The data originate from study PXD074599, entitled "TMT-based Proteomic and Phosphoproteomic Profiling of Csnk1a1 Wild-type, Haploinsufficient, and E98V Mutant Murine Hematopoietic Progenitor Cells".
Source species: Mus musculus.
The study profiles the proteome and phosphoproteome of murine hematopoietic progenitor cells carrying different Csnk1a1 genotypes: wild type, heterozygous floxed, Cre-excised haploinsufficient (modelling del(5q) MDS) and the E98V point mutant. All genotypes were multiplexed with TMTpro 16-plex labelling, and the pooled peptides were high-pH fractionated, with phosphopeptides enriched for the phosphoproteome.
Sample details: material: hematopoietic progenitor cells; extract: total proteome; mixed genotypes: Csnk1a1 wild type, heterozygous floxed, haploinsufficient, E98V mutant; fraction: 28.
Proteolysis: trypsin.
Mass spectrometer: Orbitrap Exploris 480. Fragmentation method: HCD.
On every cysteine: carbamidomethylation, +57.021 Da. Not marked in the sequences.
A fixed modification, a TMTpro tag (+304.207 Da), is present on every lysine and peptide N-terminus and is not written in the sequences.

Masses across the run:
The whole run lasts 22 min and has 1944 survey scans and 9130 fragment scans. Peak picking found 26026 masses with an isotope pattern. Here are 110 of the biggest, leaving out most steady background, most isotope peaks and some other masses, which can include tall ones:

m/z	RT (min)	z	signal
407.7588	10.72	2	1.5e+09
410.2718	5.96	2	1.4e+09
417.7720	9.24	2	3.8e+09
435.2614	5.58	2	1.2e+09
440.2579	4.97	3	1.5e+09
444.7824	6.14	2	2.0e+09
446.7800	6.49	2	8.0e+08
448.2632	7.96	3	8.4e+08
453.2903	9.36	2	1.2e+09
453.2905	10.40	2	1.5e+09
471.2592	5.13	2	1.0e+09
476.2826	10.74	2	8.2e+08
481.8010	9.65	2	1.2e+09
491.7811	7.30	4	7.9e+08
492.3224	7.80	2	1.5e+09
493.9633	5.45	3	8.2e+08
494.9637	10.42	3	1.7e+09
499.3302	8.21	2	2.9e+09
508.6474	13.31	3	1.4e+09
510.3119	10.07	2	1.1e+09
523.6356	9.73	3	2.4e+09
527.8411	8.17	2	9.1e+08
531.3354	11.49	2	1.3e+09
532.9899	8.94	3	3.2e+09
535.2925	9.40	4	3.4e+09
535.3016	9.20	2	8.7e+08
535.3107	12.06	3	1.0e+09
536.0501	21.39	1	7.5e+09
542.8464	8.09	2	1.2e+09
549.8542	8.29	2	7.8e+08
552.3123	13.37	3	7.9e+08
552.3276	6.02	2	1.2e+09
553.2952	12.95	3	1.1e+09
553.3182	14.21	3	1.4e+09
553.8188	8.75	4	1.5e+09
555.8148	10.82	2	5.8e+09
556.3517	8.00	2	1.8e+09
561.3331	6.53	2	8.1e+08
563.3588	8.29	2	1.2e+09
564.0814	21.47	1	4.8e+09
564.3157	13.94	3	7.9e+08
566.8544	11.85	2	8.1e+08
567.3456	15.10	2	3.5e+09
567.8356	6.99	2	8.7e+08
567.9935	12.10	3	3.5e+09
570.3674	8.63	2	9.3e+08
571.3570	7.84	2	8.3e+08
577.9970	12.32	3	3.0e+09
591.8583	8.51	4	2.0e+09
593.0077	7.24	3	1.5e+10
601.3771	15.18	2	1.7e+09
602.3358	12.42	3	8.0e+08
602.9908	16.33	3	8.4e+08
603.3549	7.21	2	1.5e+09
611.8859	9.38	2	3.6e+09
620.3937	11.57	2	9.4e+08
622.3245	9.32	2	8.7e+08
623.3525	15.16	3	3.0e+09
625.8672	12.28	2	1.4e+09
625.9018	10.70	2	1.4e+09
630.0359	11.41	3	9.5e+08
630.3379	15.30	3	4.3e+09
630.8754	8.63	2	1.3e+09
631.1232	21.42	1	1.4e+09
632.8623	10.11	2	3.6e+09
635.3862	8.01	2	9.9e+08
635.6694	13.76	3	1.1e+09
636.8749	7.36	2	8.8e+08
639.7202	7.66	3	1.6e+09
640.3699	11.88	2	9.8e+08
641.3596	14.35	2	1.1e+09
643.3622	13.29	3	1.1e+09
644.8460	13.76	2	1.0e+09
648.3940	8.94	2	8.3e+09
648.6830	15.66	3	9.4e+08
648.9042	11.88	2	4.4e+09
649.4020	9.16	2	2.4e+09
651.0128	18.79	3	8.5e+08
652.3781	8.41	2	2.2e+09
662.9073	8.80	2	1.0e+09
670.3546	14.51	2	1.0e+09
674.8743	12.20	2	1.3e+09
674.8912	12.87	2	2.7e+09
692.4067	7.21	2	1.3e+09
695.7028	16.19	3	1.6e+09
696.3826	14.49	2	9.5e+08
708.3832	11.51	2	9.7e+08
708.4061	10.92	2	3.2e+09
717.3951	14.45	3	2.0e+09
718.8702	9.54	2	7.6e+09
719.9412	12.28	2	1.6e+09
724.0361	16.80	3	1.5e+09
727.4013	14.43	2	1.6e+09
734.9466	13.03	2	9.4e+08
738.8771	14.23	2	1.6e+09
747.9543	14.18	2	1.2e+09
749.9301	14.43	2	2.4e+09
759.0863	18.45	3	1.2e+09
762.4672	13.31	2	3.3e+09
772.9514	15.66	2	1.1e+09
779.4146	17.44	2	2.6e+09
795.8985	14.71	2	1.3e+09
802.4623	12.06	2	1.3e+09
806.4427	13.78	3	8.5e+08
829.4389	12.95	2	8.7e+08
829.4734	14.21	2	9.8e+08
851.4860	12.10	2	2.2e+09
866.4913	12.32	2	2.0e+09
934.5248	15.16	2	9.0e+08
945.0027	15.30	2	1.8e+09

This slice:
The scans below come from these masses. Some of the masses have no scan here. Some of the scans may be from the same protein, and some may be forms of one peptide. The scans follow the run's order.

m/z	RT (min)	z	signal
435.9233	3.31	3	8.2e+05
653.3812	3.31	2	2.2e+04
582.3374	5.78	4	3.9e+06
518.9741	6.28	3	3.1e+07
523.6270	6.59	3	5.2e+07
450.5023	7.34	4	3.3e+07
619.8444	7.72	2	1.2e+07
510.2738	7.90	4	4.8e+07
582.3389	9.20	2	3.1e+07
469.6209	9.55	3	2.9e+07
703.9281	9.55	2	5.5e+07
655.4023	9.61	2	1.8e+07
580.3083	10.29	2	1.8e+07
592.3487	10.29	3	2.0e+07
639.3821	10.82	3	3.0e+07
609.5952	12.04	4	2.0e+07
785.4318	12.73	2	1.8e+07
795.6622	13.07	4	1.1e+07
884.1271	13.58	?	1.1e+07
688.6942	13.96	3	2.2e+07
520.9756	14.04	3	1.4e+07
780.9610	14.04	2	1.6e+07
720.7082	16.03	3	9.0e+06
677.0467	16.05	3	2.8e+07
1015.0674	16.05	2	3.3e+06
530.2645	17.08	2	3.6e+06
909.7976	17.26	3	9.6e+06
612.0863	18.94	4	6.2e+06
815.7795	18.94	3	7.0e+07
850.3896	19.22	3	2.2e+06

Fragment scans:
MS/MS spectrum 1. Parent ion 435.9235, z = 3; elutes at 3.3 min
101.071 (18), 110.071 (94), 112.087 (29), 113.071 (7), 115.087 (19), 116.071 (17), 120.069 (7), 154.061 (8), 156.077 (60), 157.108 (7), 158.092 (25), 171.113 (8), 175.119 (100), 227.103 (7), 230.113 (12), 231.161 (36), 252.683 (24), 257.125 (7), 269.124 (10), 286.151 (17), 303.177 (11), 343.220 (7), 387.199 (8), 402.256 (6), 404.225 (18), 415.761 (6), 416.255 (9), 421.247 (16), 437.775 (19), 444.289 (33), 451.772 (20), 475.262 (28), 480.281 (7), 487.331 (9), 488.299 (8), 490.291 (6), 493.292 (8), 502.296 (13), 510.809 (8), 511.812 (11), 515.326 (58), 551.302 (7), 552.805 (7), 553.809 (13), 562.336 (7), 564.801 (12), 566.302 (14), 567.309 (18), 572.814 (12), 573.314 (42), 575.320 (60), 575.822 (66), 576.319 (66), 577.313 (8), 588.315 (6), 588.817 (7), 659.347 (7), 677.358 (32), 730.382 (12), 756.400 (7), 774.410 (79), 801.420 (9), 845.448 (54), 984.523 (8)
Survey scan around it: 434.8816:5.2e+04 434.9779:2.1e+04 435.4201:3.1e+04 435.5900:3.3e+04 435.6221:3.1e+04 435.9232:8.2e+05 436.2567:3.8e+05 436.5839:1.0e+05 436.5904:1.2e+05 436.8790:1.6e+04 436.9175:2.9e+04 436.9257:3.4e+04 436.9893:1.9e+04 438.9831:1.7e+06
Assignments:
y1 +R 175.119
y2 +Q 303.177
y3 +T 404.225
y4 +A 475.262
y6 +TT 677.358
y7 +P 774.410
y8 +A 845.448
b1 2+ +R 231.161
b5 2+ 416.255
b6 2+ +A 451.772
b7 2+ +T 502.296
y1-H2O 157.108
y1-NH3 158.092
y2-NH3 286.151
y3-NH3 387.199
y6-H2O 659.347
y7-H2O 756.400
b2-NH3 515.326
b7-H2O 2+ 493.292
internal TQ 230.113
Q immonium 101.071
R-NH3 immonium 112.087
Best match: RAPTTATQR (0.99)

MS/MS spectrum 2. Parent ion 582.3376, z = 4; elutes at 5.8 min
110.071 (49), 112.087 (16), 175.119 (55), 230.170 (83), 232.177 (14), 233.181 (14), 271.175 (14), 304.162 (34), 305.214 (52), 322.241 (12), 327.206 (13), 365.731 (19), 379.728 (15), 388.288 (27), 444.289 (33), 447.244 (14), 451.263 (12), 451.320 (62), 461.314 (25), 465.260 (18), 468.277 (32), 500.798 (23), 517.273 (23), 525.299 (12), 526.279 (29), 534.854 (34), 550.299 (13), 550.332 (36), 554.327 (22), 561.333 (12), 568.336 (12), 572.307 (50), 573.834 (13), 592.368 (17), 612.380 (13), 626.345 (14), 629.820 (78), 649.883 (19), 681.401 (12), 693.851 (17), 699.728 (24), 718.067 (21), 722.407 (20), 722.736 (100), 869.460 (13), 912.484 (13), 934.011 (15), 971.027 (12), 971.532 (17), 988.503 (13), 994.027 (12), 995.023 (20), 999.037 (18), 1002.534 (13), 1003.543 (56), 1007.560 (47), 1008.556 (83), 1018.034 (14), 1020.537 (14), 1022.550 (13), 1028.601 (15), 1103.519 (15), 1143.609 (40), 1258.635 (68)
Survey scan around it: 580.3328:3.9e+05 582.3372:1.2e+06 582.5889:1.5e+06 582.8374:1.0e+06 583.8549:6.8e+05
Assignments:
y1 +K 451.320
y4 2+ +QGK 534.854
y5 2+ +D 592.368
y6 2+ +D 649.883
b1 +R 461.314
b4 2+ +PAE 379.728
b6 2+ +NG 465.260
b8 +VD 1143.609
b8 2+ 572.307
b9 +D 1258.635
b9 2+ 629.820
b10 2+ +Q 693.851
b2-NH3 2+ 271.175
b3-NH3 612.380
b6-NH3 912.484
R-NH3 immonium 112.087
intact tag 305.214
Best match: RPAENGVDDQGKK (0.99)

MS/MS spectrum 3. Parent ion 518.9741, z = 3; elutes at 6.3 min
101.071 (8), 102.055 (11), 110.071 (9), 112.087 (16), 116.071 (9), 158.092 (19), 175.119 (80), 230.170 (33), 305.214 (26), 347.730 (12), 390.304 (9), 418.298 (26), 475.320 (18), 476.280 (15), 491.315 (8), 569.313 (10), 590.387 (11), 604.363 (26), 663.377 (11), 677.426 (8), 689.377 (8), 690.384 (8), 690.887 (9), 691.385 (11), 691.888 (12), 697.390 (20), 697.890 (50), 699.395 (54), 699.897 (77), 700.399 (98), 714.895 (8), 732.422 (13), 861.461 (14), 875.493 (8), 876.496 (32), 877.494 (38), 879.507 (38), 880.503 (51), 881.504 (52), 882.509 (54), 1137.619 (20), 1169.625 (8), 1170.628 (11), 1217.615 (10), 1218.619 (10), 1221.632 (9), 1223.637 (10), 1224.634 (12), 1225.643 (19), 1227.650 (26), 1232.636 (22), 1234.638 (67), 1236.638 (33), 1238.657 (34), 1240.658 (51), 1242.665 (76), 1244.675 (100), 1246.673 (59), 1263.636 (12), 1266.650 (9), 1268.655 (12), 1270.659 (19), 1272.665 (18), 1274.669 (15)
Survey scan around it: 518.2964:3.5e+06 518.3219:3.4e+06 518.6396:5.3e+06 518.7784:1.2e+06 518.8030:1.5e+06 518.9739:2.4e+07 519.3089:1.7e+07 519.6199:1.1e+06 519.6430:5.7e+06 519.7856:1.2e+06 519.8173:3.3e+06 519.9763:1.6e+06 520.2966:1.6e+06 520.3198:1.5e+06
Assignments:
y1 +R 175.119
y3 2+ +SK 347.730
y5 2+ +QE 476.280
y7 +GE 1137.619
y7 2+ 569.313
b1 +L 418.298
b2 +G 475.320
b3 +E 604.363
b4 +Q 732.422
b5 +E 861.461
y1-NH3 158.092
y3-NH3 677.426
a1 390.304
Q immonium 101.071
E immonium 102.055
R-NH3 immonium 112.087
intact tag 305.214
Best match: LGEQESKR (0.99)

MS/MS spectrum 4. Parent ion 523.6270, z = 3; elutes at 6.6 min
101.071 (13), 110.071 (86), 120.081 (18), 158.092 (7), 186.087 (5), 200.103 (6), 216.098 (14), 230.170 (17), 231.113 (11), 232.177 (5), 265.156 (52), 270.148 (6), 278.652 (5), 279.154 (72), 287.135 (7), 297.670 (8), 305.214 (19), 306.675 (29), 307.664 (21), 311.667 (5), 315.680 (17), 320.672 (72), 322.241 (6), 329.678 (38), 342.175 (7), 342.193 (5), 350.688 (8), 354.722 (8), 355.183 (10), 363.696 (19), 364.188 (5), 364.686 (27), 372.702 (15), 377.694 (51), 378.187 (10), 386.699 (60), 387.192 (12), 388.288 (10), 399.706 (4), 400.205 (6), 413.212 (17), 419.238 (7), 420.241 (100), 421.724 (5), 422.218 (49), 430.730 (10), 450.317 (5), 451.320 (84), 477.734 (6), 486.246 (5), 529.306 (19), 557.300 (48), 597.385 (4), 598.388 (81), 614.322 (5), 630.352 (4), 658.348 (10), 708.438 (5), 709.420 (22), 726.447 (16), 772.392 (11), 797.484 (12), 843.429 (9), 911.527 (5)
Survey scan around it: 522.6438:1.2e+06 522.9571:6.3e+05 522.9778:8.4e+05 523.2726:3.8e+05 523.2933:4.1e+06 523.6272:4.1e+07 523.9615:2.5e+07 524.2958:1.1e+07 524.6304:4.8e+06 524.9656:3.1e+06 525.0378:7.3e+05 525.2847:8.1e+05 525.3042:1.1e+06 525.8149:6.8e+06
Assignments:
y1 +K 451.320
y2 +F 598.388
y3 +Q 726.447
y4 +A 797.484
y5 +N 911.527
b1 +D 420.241
b2 +H 557.300
b2 2+ 279.154
b3 +T 658.348
b3 2+ 329.678
b4 +N 772.392
b4 2+ 386.699
b5 +A 843.429
b5 2+ 422.218
b6 2+ +Q 486.246
y3-H2O 708.438
y3-NH3 709.420
b2-H2O 2+ 270.148
b3-H2O 2+ 320.672
b4-H2O 2+ 377.694
b4-NH3 2+ 378.187
b5-H2O 2+ 413.212
b6-NH3 2+ 477.734
a2 529.306
a3 630.352
internal NA-CO 158.092
internal NA 186.087
internal AQ 200.103
internal TN 216.098
internal TNA 287.135
Q immonium 101.071
H immonium 110.071
F immonium 120.081
intact tag 305.214
Best match: DHTNAQFK (0.99)

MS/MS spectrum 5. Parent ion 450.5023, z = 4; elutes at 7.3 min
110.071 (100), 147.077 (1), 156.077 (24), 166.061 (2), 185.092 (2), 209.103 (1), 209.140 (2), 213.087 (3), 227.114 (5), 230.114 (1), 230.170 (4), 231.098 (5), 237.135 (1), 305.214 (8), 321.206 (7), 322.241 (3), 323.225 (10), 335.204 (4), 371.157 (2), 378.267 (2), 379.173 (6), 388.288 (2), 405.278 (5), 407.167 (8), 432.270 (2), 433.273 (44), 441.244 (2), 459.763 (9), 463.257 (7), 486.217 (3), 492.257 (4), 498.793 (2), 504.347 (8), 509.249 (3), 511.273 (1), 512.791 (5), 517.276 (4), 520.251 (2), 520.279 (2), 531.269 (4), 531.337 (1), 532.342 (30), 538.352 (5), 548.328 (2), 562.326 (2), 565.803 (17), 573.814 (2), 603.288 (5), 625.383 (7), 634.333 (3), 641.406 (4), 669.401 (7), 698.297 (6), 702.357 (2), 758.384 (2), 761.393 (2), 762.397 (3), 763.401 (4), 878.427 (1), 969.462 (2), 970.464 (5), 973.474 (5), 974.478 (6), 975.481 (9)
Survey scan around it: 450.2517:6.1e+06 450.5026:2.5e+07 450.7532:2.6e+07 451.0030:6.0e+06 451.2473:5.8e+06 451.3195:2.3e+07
Assignments: no assignments
Best match: unknown

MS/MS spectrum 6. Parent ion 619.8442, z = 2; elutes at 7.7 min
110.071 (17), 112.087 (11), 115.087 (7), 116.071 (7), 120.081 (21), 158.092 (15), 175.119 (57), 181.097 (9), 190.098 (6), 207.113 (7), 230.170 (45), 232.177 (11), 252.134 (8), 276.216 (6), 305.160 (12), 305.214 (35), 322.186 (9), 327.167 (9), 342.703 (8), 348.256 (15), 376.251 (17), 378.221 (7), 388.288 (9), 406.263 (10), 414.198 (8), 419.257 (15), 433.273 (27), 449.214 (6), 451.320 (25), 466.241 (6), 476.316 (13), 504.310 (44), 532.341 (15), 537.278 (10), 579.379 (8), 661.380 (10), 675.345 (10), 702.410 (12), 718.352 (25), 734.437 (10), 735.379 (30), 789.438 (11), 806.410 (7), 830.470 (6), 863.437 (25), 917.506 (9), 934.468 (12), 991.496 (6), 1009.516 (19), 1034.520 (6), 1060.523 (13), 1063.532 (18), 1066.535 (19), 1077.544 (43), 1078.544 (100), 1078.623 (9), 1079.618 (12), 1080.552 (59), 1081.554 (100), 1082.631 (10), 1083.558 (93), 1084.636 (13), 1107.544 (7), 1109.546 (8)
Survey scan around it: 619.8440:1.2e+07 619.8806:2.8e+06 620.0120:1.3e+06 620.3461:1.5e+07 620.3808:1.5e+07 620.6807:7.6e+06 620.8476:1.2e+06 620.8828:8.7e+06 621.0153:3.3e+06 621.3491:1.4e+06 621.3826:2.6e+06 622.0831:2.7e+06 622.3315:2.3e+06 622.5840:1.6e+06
Assignments:
y1 +R 175.119
y2 +F 322.186
y4 +GS 466.241
y5 +A 537.278
y7 +PT 735.379
y8 +A 806.410
y9 +G 863.437
b1 +A 376.251
b2 +G 433.273
b3 +A 504.310
b5 +PT 702.410
b7 +AG 830.470
b8 +S 917.506
y1-NH3 158.092
y2-NH3 305.160
y4-NH3 449.214
y7-NH3 718.352
a1 348.256
a3 476.316
internal GAPT 327.167
internal PTAGS 414.198
R-NH3 immonium 112.087
F immonium 120.081
intact tag 305.214
Best match: AGAPTAGSFR (0.99)

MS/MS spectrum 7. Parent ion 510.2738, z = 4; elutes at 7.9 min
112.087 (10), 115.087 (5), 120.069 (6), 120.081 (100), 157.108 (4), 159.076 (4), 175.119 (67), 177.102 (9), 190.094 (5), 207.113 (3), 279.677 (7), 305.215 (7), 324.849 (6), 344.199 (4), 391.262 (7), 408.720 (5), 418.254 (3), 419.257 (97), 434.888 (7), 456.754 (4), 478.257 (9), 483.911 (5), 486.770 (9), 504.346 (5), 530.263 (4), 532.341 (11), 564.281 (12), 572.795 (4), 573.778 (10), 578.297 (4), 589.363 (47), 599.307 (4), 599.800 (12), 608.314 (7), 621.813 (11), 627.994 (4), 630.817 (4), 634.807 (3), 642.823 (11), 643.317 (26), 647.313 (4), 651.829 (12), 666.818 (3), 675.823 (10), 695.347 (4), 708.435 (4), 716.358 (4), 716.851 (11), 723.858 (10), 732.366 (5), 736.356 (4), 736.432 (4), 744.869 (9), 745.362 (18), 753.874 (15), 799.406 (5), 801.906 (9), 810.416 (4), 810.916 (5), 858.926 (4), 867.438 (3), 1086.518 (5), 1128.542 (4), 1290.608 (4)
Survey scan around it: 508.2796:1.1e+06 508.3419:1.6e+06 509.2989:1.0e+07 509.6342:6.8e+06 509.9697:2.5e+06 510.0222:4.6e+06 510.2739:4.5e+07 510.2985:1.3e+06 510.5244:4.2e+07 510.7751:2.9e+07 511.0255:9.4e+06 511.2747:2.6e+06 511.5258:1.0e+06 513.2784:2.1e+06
Assignments:
y1 +R 175.119
y4 2+ +NIR 279.677
y5 2+ +E 344.199
y6 2+ +E 408.720
y7 2+ +R 486.770
y7 3+ 324.849
y9 2+ +GD 572.795
y10 2+ +A 608.314
y11 2+ +S 651.829
y11 3+ 434.888
y12 3+ +F 483.911
y13 2+ +G 753.874
y14 2+ +L 810.416
b1 +N 419.257
b2 +L 532.341
b3 +G 589.363
b4 +F 736.432
y1-H2O 157.108
y6-NH3 799.406
y7-NH3 2+ 478.257
y9-NH3 2+ 564.281
y10-H2O 2+ 599.307
y10-NH3 2+ 599.800
y11-H2O 2+ 642.823
y11-NH3 2+ 643.317
y12-H2O 2+ 716.358
y12-NH3 2+ 716.851
y13-H2O 2+ 744.869
y13-NH3 2+ 745.362
y14-NH3 2+ 801.906
a1 391.262
a2 504.346
a4 708.435
internal SA 159.076
R-NH3 immonium 112.087
F immonium 120.081
intact tag 305.215
y14 2+ M+1 810.916
Best match: NLGFSAGDREENIRR (0.99)

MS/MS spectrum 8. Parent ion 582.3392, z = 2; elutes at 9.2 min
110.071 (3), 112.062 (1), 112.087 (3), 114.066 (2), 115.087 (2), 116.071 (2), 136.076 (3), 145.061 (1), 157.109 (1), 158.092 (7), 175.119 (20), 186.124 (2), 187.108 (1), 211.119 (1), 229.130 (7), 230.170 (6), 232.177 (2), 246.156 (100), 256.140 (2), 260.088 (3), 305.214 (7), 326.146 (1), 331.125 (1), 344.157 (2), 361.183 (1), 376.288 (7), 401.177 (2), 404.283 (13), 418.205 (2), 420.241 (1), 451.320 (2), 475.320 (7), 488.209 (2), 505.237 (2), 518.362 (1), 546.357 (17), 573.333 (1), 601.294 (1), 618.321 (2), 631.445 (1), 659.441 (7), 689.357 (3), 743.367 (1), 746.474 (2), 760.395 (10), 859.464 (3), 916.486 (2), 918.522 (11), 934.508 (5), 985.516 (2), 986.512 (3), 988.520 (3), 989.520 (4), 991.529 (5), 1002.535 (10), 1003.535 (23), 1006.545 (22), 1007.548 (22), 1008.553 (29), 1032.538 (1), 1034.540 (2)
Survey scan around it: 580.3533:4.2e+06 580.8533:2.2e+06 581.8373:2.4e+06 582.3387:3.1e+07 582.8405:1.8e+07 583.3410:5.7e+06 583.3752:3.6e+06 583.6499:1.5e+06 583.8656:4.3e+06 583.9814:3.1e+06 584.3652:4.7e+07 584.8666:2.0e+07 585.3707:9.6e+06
Assignments:
y1 +R 175.119
y2 +A 246.156
y3 +D 361.183
y4 +G 418.205
y5 +S 505.237
y6 +L 618.321
y7 +A 689.357
y8 +A 760.395
b1 +V 404.283
b2 +A 475.320
b3 +A 546.357
b4 +L 659.441
b5 +S 746.474
b7 +GD 918.522
y1-H2O 157.109
y1-NH3 158.092
y2-NH3 229.130
y3-NH3 344.157
y4-NH3 401.177
y5-NH3 488.209
y6-NH3 601.294
y8-NH3 743.367
a1 376.288
a3 518.362
a4 631.445
parent-H2O 2+ 573.333
internal SG 145.061
internal SGD 260.088
internal SGDA 331.125
R-NH3 immonium 112.087
intact tag 305.214
Best match: VAALSGDAR (0.99)

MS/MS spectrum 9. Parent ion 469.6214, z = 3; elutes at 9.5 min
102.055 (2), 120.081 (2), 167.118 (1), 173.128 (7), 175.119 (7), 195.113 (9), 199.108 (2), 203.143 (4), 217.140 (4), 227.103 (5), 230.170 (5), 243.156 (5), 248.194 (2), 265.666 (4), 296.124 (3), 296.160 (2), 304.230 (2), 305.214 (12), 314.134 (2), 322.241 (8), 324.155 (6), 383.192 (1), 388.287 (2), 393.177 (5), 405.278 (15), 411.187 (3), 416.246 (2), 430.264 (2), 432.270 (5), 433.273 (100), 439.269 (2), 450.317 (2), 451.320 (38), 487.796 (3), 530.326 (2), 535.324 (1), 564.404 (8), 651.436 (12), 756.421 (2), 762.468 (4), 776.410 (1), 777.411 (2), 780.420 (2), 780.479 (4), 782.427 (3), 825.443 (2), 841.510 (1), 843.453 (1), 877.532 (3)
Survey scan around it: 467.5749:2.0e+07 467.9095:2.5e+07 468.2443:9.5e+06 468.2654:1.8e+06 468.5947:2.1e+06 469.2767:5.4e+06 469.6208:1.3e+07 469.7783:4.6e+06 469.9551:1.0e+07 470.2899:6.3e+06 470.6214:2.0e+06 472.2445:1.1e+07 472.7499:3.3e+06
Assignments:
y1 +K 451.320
y2 +L 564.404
y3 +S 651.436
y4 +E 780.479
y5 +P 877.532
y5 2+ 439.269
y6 2+ +P 487.796
b1 +Q 433.273
b2 +P 530.326
b4 +PE 756.421
b5 +S 843.453
y4-H2O 762.468
y5-H2O 2+ 430.264
b5-H2O 825.443
a1 405.278
internal PP-CO 167.118
internal PP 195.113
internal PE-CO 199.108
internal PE 227.103
internal PES-H2O 296.124
internal PES 314.134
internal PPE 324.155
internal PPES 411.187
E immonium 102.055
intact tag 305.214
Best match: QPPESLK (0.99)

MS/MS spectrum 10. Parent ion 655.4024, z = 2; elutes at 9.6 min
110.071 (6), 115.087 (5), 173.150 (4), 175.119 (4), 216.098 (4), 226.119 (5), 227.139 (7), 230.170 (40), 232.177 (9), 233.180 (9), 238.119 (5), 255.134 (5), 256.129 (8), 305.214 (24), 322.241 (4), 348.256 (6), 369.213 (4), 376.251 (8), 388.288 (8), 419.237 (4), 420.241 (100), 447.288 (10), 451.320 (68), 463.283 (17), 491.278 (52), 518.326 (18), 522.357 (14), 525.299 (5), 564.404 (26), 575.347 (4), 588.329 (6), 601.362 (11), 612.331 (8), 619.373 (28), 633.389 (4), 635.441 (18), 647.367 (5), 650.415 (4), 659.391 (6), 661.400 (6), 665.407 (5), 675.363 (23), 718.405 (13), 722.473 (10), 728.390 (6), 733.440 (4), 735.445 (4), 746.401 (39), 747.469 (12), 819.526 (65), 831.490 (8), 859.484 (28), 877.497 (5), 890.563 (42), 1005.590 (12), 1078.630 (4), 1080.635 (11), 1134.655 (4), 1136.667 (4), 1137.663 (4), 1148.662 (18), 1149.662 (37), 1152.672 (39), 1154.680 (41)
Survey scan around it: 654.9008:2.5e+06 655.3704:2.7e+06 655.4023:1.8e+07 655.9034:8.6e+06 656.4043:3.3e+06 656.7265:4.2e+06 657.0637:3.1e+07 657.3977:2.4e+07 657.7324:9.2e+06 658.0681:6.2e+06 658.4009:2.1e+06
Assignments:
y1 +K 451.320
y2 +L 564.404
y3 +A 635.441
y4 +S 722.473
y5 +P 819.526
y6 +A 890.563
b1 +D 420.241
b2 +A 491.278
b3 +P 588.329
b4 +S 675.363
b5 +A 746.401
b6 +L 859.484
b5-H2O 728.390
a2 463.283
a4 647.367
a5 718.405
a6 831.490
internal APS-H2O 238.119
internal APS 256.129
internal PSAL 369.213
intact tag 305.214
Best match: DAPSALK (0.99)

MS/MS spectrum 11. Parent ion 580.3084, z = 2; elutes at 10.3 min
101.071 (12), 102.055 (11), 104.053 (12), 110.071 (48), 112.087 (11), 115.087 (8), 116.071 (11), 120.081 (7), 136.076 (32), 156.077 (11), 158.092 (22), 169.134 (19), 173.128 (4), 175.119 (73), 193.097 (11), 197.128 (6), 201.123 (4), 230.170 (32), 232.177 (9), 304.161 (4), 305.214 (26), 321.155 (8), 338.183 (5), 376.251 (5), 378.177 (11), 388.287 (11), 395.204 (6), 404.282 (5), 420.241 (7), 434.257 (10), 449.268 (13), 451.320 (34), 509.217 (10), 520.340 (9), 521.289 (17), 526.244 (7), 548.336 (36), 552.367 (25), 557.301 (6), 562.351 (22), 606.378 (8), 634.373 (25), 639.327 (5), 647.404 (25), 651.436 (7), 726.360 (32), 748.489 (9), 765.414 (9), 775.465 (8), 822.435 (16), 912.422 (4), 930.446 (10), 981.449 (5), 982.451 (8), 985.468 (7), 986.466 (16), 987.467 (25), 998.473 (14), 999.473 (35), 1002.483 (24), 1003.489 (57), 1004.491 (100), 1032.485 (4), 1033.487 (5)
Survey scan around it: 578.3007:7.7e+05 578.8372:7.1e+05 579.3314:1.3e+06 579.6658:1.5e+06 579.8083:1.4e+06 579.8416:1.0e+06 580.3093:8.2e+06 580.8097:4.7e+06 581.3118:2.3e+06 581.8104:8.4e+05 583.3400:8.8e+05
Assignments:
y1 +R 175.119
y2 +Y 338.183
y3 +G 395.204
y4 +M 526.244
y5 +L 639.327
y6 +S 726.360
b1 +E 434.257
b2 +S 521.289
b3 +L 634.373
b4 +M 765.414
b5 +G 822.435
y1-NH3 158.092
y2-NH3 321.155
y3-NH3 378.177
y4-NH3 509.217
a3 606.378
E immonium 102.055
M immonium 104.053
R-NH3 immonium 112.087
Y immonium 136.076
intact tag 305.214
Best match: ESLMGYR (0.99)

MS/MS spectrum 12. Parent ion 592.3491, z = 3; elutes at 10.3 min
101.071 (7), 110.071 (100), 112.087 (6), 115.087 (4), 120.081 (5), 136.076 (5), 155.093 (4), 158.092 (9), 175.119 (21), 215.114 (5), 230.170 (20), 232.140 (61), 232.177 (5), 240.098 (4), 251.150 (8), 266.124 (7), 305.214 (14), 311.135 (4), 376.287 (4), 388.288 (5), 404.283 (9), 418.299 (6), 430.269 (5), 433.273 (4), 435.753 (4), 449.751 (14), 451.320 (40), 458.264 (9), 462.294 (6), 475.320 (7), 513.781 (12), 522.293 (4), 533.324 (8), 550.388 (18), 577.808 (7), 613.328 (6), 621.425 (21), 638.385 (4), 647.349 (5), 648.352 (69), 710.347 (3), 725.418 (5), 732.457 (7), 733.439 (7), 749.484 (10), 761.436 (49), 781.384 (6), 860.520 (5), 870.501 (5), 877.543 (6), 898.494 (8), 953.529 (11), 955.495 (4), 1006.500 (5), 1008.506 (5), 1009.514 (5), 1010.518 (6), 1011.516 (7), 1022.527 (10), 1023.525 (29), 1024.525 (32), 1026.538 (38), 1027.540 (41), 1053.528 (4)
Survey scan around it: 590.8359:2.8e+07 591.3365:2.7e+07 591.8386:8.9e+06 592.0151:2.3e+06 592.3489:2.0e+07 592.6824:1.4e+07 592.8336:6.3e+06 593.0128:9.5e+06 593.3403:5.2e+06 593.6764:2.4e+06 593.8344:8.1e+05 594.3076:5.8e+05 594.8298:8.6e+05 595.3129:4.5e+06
Assignments:
y1 +K 451.320
y2 +V 550.388
y3 +A 621.425
y4 +Q 749.484
y5 +Q 877.543
b1 +L 418.299
b2 +D 533.324
b3 +D 648.352
b4 +L 761.436
b5 +H 898.494
b5 2+ 449.751
b6 2+ +Q 513.781
b7 2+ +Q 577.808
b8 2+ +A 613.328
y4-NH3 732.457
y5-NH3 860.520
a4 733.439
a5 870.501
internal LH 251.150
internal HQ 266.124
Q immonium 101.071
H immonium 110.071
intact tag 305.214
Best match: LDDLHQQAVK (0.99)

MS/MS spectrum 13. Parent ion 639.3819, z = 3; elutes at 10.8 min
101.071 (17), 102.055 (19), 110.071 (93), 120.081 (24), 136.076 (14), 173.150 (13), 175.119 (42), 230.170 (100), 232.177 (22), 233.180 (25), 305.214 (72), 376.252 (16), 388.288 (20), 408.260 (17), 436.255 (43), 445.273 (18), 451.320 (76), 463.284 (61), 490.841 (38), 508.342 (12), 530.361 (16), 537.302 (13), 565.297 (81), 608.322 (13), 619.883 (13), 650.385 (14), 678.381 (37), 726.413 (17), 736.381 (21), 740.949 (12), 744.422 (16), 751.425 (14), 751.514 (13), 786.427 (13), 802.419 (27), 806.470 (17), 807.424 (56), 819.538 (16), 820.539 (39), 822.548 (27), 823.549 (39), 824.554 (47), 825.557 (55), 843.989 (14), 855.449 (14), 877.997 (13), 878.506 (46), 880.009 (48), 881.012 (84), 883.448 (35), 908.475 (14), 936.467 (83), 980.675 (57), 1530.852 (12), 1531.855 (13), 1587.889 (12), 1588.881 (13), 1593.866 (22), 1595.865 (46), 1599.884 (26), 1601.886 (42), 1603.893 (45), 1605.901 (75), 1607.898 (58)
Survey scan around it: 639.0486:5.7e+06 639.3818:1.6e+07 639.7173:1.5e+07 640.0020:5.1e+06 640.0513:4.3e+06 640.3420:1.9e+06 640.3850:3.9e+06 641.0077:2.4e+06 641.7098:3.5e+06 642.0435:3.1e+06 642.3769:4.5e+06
Assignments:
y1 +K 451.320
y3 +PK 980.675
y3 2+ 490.841
y5 2+ +EE 619.883
y7 2+ +EI 740.949
b1 +M 436.255
b2 +E 565.297
b3 +I 678.381
b4 +E 807.424
b5 +E 936.467
a1 408.260
a2 537.302
a3 650.385
a5 908.475
E immonium 102.055
intact tag 305.214
Best match: MEIEEPKK (0.99)

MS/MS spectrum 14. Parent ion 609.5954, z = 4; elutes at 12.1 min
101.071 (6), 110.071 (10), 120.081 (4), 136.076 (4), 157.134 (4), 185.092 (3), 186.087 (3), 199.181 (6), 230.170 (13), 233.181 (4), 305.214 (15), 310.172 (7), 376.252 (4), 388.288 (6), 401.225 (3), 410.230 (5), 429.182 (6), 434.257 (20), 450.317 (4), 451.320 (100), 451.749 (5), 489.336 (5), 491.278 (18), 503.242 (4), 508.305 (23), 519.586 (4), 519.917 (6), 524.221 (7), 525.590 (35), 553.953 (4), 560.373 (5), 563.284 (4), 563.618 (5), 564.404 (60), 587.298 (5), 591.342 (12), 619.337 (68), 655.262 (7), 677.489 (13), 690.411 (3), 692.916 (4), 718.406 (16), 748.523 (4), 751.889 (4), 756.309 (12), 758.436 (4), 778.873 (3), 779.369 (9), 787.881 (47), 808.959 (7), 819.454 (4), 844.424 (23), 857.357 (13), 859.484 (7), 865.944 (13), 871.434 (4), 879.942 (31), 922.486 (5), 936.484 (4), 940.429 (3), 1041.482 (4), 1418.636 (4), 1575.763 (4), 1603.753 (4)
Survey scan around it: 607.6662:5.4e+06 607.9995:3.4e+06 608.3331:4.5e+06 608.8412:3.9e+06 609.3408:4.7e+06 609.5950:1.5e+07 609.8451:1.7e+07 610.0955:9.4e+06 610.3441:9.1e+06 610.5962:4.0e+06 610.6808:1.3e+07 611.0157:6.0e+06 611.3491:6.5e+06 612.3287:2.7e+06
Assignments:
y1 +K 451.320
y2 +L 564.404
y3 +L 677.489
y4 +A 748.523
y9 2+ 692.916
y10 2+ +M 758.436
y11 2+ +T 808.959
y12 2+ +T 859.484
b1 +E 434.257
b2 +G 491.278
b3 +Q 619.337
b4 +V 718.406
b5 +T 819.454
b11 2+ 787.881
b11 3+ 525.590
b12 2+ +L 844.424
b12 3+ 563.284
b13 2+ +A 879.942
b14 2+ +L 936.484
b11-H2O 2+ 778.873
b11-NH3 2+ 779.369
b13-NH3 2+ 871.434
a3 591.342
a4 690.411
internal GQ 186.087
internal HRDD 524.221
Q immonium 101.071
H immonium 110.071
intact tag 305.214
b12 3+ M+1 563.618
Best match: EGQVTTMHRDDLALLK (0.99)

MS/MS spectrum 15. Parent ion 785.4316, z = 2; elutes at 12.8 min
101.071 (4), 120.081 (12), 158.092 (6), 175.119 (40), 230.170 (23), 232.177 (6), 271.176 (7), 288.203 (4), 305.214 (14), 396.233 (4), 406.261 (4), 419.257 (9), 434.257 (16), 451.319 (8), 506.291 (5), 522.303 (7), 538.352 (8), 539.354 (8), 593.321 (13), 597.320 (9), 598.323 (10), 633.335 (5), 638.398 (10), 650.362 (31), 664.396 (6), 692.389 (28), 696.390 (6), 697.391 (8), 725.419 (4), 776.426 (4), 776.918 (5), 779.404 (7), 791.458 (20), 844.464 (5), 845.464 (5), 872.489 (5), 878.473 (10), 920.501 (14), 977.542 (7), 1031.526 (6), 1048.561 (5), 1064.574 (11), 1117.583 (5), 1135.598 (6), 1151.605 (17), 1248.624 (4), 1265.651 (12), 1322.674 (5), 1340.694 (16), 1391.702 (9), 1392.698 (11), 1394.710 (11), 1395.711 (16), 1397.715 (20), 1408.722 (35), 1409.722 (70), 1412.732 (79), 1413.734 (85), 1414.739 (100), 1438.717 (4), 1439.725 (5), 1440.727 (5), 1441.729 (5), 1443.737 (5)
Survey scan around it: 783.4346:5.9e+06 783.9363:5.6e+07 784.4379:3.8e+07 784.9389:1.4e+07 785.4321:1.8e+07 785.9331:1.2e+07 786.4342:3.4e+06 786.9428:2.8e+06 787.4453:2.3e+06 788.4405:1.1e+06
Assignments:
y1 +R 175.119
y2 +L 288.203
y4 +SF 522.303
y5 +Q 650.362
y6 +E 779.404
y7 +V 878.473
y8 +V 977.542
y9 +S 1064.574
y10 +S 1151.605
b1 +N 419.257
b2 +S 506.291
b3 +S 593.321
b4 +V 692.389
b5 +V 791.458
b6 +E 920.501
b7 +Q 1048.561
b8 +S 1135.598
y1-NH3 158.092
y2-NH3 271.176
y5-NH3 633.335
b7-NH3 1031.526
b8-H2O 1117.583
a4 664.396
parent-H2O 2+ 776.426
parent-NH3 2+ 776.918
Q immonium 101.071
F immonium 120.081
intact tag 305.214
Best match: NSSVVEQSFLR (0.99)

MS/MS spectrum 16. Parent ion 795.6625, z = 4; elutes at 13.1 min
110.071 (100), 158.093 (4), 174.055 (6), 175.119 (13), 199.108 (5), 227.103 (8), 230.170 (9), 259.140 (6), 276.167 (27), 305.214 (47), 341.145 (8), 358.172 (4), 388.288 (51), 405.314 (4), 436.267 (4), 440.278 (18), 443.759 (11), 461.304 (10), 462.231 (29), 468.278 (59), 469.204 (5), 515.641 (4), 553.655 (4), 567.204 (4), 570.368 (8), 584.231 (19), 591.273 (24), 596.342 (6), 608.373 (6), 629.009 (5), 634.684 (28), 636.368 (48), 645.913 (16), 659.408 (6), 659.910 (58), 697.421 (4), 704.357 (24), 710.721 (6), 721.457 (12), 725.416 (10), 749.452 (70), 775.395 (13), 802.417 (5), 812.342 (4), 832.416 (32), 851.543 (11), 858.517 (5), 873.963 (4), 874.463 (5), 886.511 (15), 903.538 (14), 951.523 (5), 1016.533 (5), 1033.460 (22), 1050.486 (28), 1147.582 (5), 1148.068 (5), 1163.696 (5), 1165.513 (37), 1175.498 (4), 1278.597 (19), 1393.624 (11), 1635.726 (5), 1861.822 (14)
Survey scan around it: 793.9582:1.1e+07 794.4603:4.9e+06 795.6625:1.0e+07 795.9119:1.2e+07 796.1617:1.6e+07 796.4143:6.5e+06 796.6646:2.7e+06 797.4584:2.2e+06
Assignments:
y1 +R 175.119
y2 +T 276.167
y4 +GE 462.231
y5 +E 591.273
y6 +L 704.357
y7 +A 775.395
y8 +G 832.416
y9 +W(diox) 1050.486
y10 +D 1165.513
y11 +I 1278.597
y12 +D 1393.624
y14 +NQ 1635.726
y16 +PE 1861.822
b1 +Y 468.278
b3 +PA 636.368
b4 +L 749.452
b5 +H 886.511
b5 2+ 443.759
b6 2+ +K 659.910
b6 3+ 440.278
b8 3+ +PE 515.641
b9 3+ +N 553.655
b10 3+ +Q 596.342
b11 2+ +D 951.523
b11 3+ 634.684
b13 3+ +ID 710.721
b15 3+ +W(diox)G 802.417
y1-NH3 158.093
y2-NH3 259.140
y9-NH3 1033.460
a3 608.373
a4 721.457
a5 858.517
internal PE-CO 199.108
internal PE 227.103
internal PEN 341.145
internal PENQ 469.204
internal HK 570.368
internal PENQD 584.231
internal KPE 659.408
internal PALHK 851.543
H immonium 110.071
intact tag 305.214
Best match: YPALHKPENQDIDW(diox)GALEGETR (0.90)

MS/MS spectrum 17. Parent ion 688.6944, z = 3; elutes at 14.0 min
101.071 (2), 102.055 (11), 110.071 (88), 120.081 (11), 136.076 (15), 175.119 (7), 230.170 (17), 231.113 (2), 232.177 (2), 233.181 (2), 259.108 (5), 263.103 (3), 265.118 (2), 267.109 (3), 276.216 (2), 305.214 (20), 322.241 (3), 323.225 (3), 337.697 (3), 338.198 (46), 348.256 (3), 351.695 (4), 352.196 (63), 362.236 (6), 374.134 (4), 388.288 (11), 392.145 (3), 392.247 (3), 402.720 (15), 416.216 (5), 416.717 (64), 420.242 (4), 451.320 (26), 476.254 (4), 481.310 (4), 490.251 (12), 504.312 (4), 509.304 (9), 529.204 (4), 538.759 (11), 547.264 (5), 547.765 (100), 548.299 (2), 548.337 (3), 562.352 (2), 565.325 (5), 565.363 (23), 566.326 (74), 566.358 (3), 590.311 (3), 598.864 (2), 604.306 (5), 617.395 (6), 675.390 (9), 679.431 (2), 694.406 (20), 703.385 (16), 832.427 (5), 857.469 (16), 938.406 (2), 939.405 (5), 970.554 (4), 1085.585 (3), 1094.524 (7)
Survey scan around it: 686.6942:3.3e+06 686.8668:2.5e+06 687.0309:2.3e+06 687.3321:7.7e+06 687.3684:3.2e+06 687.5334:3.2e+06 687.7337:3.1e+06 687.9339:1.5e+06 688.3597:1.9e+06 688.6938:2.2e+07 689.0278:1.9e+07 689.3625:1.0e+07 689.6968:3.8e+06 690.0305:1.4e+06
Assignments:
y1 +K 451.320
y2 +N 565.363
y3 +E 694.406
y4 +Y 857.469
y5 +L 970.554
y6 +D 1085.585
b1 +G 362.236
b2 +F 509.304
b3 +G 566.326
b4 +H 703.385
b4 2+ 352.196
b5 +E 832.427
b5 2+ 416.717
b6 2+ +F 490.251
b7 +D 1094.524
b7 2+ 547.765
b8 2+ +L 604.306
y2-NH3 548.337
b7-H2O 2+ 538.759
a2 481.310
a4 675.390
internal FD 263.103
internal HE 267.109
internal EFD-H2O 374.134
internal EFD 392.145
internal HEFD 529.204
E immonium 102.055
H immonium 110.071
F immonium 120.081
Y immonium 136.076
intact tag 305.214
Best match: GFGHEFDLYENK (0.99)

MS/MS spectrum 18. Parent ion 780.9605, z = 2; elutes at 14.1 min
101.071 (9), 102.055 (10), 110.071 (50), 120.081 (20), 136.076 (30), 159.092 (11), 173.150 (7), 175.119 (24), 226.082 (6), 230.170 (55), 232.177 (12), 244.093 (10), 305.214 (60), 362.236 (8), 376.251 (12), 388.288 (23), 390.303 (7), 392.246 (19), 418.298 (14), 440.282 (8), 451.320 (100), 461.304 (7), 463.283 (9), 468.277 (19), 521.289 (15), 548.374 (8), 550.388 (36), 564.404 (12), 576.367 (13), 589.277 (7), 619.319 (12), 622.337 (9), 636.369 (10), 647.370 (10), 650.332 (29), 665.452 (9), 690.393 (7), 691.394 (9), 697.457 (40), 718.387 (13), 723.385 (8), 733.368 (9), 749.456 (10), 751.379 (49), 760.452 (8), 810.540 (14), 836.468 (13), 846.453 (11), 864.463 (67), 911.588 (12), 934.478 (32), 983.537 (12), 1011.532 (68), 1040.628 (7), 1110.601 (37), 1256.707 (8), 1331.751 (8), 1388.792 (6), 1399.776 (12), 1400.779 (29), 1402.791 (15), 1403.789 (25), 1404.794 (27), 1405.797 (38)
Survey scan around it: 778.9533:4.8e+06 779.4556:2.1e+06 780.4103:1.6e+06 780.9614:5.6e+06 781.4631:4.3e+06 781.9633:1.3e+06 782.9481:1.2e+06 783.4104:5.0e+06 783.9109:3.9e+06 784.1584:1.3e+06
Assignments:
y1 +K 451.320
y2 +V 550.388
y3 +F 697.457
y4 +L 810.540
y5 +T 911.588
y6 +E 1040.628
b1 +S 392.246
b2 +E 521.289
b3 +E 650.332
b4 +T 751.379
b5 +L 864.463
b6 +F 1011.532
b7 +V 1110.601
b4-H2O 733.368
b5-H2O 846.453
a3 622.337
a4 723.385
a5 836.468
a6 983.537
E immonium 102.055
F immonium 120.081
intact tag 305.214
Best match: SEETLFVK (0.99)

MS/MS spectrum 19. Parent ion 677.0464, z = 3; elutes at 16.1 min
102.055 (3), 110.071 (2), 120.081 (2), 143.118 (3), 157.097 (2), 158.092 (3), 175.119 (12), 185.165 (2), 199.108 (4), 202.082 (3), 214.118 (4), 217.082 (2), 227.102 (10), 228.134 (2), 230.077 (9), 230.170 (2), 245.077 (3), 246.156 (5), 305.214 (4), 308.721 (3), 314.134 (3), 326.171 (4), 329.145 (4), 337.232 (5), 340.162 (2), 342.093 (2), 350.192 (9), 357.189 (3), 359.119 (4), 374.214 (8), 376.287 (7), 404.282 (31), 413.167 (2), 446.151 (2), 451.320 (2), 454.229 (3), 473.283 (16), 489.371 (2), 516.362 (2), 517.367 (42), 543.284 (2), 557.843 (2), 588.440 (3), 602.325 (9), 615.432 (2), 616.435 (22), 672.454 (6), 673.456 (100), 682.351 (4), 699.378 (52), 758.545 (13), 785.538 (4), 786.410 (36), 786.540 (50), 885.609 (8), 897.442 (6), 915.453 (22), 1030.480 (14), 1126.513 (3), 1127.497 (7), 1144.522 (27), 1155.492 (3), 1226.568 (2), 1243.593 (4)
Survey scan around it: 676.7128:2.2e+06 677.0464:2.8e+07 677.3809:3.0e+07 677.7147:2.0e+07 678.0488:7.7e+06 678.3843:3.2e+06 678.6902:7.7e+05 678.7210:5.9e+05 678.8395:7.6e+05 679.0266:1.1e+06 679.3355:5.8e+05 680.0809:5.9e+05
Assignments:
y1 +R 175.119
y2 +A 246.156
y3 +Q 374.214
y4 +V 473.283
y5 +E 602.325
y6 +P 699.378
y6 2+ 350.192
y7 +S 786.410
y8 +E 915.453
y9 +D 1030.480
y10 +N 1144.522
y11 +V 1243.593
b1 +V 404.282
b2 +L 517.367
b3 +V 616.435
b4 +G 673.456
b5 +L 786.540
b6 +V 885.609
y1-NH3 158.092
y3-NH3 357.189
y6-NH3 682.351
y8-H2O 897.442
y10-H2O 1126.513
y10-NH3 1127.497
y11-NH3 1226.568
a1 376.287
a2 489.371
a3 588.440
a5 758.545
internal VG 157.097
internal PE-CO 199.108
internal ND-CO 202.082
internal VN 214.118
internal ES 217.082
internal PE 227.102
internal VQ 228.134
internal ND 230.077
internal DE 245.077
internal ESP 314.134
internal PEV 326.171
internal VND 329.145
internal NDE 359.119
internal NDES 446.151
internal PEVQ 454.229
E immonium 102.055
intact tag 305.214
Best match: VLVGLVNDESPEVQAR (0.99)

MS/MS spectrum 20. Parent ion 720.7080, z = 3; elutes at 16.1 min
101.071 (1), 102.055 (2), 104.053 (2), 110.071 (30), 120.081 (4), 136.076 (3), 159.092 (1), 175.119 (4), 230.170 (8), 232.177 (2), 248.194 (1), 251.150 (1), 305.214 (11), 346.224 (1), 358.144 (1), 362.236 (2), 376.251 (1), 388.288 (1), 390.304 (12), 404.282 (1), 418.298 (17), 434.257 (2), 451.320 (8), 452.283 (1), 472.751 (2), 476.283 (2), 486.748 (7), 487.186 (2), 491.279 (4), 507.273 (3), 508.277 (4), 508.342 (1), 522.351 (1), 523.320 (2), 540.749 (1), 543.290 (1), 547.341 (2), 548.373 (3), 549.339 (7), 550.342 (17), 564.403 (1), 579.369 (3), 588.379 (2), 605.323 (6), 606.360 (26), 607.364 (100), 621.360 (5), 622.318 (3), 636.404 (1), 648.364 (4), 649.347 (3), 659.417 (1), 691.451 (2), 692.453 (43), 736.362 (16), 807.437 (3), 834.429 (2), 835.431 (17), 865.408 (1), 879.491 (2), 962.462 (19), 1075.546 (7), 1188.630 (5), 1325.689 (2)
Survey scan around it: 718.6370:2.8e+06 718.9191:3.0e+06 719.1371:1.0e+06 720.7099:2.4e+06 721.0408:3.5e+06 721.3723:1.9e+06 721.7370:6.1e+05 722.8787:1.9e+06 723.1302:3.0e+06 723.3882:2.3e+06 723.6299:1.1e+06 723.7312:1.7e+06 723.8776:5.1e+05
Assignments:
y1 +R 175.119
y4 +LTS 476.283
y5 +E 605.323
y7 +ME 865.408
y8 +P 962.462
y9 +L 1075.546
y10 +L 1188.630
y11 +H 1325.689
b1 +A 376.251
b2 +D 491.279
b3 +M 622.318
b4 +N 736.362
b5 +V 835.431
b6 2+ +H 486.748
b7 2+ +L 543.290
b9 2+ +LP 648.364
a5 807.437
internal PME 358.144
internal PMEE 487.186
E immonium 102.055
M immonium 104.053
H immonium 110.071
intact tag 305.214
Best match: ADMNVHLLPMEELTSR (0.99)

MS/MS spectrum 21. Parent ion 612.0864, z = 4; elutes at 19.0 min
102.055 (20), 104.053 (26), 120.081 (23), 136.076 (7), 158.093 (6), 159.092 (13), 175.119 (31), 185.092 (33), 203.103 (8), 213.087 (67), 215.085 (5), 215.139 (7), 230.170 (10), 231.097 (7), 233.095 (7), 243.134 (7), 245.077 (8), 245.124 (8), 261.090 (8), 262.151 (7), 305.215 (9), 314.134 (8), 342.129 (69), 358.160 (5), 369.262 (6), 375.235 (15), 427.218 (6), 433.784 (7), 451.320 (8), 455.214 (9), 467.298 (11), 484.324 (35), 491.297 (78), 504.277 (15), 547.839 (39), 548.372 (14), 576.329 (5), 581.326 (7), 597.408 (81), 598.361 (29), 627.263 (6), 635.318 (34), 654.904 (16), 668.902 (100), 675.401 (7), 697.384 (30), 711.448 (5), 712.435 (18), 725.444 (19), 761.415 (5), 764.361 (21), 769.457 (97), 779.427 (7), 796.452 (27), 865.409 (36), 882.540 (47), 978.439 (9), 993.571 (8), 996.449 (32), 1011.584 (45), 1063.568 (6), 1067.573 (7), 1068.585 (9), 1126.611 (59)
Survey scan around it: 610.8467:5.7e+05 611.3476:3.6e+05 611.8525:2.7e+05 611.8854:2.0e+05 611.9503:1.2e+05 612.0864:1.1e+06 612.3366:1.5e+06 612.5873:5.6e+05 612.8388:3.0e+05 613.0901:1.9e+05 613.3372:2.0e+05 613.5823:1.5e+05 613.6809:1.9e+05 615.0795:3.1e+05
Assignments:
y1 +R 175.119
y2 +S 262.151
y3 +I 375.235
y4 +E 504.277
y5 +M 635.318
y6 +E 764.361
y7 +T 865.409
y8 +M 996.449
b1 2+ +K 369.262
b2 2+ +E 433.784
b3 2+ +D 491.297
b4 2+ +L 547.839
b6 2+ +EL 668.902
b7 2+ +I 725.444
y1-NH3 158.093
y2-NH3 245.124
y8-H2O 978.439
internal EDL 358.160
E immonium 102.055
M immonium 104.053
intact tag 305.215
Best match: KEDLELIMTEMEISR (0.99)

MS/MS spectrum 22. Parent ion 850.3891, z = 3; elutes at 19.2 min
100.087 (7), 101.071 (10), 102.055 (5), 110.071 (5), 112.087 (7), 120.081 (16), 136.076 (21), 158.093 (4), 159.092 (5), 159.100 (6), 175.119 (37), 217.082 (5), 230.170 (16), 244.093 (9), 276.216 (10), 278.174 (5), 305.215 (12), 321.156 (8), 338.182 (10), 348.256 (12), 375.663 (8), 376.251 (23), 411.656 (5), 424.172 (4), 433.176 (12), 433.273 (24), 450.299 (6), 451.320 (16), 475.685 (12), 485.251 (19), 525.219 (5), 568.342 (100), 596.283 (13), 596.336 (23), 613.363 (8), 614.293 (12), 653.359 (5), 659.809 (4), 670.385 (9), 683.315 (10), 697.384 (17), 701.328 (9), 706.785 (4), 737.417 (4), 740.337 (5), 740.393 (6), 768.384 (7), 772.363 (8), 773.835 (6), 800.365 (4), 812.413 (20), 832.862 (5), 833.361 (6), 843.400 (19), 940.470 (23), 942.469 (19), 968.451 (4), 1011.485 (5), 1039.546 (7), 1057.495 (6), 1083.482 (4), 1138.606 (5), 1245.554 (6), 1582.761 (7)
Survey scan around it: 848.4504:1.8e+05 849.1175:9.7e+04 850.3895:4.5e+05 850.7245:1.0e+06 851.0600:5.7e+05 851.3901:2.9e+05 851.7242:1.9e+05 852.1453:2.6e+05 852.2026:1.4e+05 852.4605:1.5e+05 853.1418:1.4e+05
Assignments: no assignments
Best match: not identified

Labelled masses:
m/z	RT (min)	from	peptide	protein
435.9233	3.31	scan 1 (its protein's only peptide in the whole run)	RAPTTATQR	Ube2j2 (rests on one peptide)
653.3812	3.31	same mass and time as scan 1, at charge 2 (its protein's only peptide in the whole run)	RAPTTATQR	Ube2j2 (rests on one peptide)
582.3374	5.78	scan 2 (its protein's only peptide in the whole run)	RPAENGVDDQGKK	Rpf2 (rests on one peptide)
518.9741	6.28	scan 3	LGEQESKR	Kpna6
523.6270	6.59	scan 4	DHTNAQFK	Ndufs3
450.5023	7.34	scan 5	no label	-
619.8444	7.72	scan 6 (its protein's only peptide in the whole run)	AGAPTAGSFR	Psmb9 (rests on one peptide)
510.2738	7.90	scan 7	NLGFSAGDREENIRR	Papss2
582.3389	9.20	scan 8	VAALSGDAR	Orc1
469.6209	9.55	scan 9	QPPESLK	Ndufs3
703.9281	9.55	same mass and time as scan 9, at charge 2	QPPESLK	Ndufs3
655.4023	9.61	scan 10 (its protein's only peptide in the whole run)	DAPSALK	Fastkd2 (rests on one peptide)
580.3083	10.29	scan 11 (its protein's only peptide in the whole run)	ESLMGYR	Ifngr1 (rests on one peptide)
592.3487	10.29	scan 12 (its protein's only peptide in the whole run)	LDDLHQQAVK	Ndc80 (rests on one peptide)
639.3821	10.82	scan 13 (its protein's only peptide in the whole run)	MEIEEPKK	Gtpbp4 (rests on one peptide)
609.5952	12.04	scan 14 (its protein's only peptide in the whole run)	EGQVTTMHRDDLALLK	Supv3l1 (rests on one peptide)
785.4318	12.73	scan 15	NSSVVEQSFLR	Orc1
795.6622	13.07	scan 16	YPALHKPENQDIDW(diox)GALEGETR	Lcp1
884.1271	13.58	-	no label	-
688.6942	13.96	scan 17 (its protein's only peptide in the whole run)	GFGHEFDLYENK	Hgf (rests on one peptide)
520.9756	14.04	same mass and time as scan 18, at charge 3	SEETLFVK	Orc1
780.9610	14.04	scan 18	SEETLFVK	Orc1
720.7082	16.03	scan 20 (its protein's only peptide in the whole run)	ADMNVHLLPMEELTSR	Ssh2 (rests on one peptide)
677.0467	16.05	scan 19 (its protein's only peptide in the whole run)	VLVGLVNDESPEVQAR	Tti1 (rests on one peptide)
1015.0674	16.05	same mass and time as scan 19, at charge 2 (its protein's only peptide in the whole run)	VLVGLVNDESPEVQAR	Tti1 (rests on one peptide)
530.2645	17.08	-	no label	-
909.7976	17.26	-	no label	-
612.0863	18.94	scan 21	KEDLELIMTEMEISR	Hypk
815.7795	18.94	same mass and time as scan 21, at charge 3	KEDLELIMTEMEISR	Hypk
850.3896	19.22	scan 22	no label	-

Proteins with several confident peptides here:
- Scans 4 and 9: 2 peptides of NADH dehydrogenase [ubiquinone] iron-sulfur protein 3, mitochondrial (Ndufs3, Q9DCT2). These scans cover residues 101-108 and 246-252 of its 263 residues.
- Scans 8, 15 and 18: 3 peptides of Origin recognition complex subunit 1 (Orc1, Q9Z1N2). These scans cover residues 149-156, 691-699 and 748-758 of its 840 residues.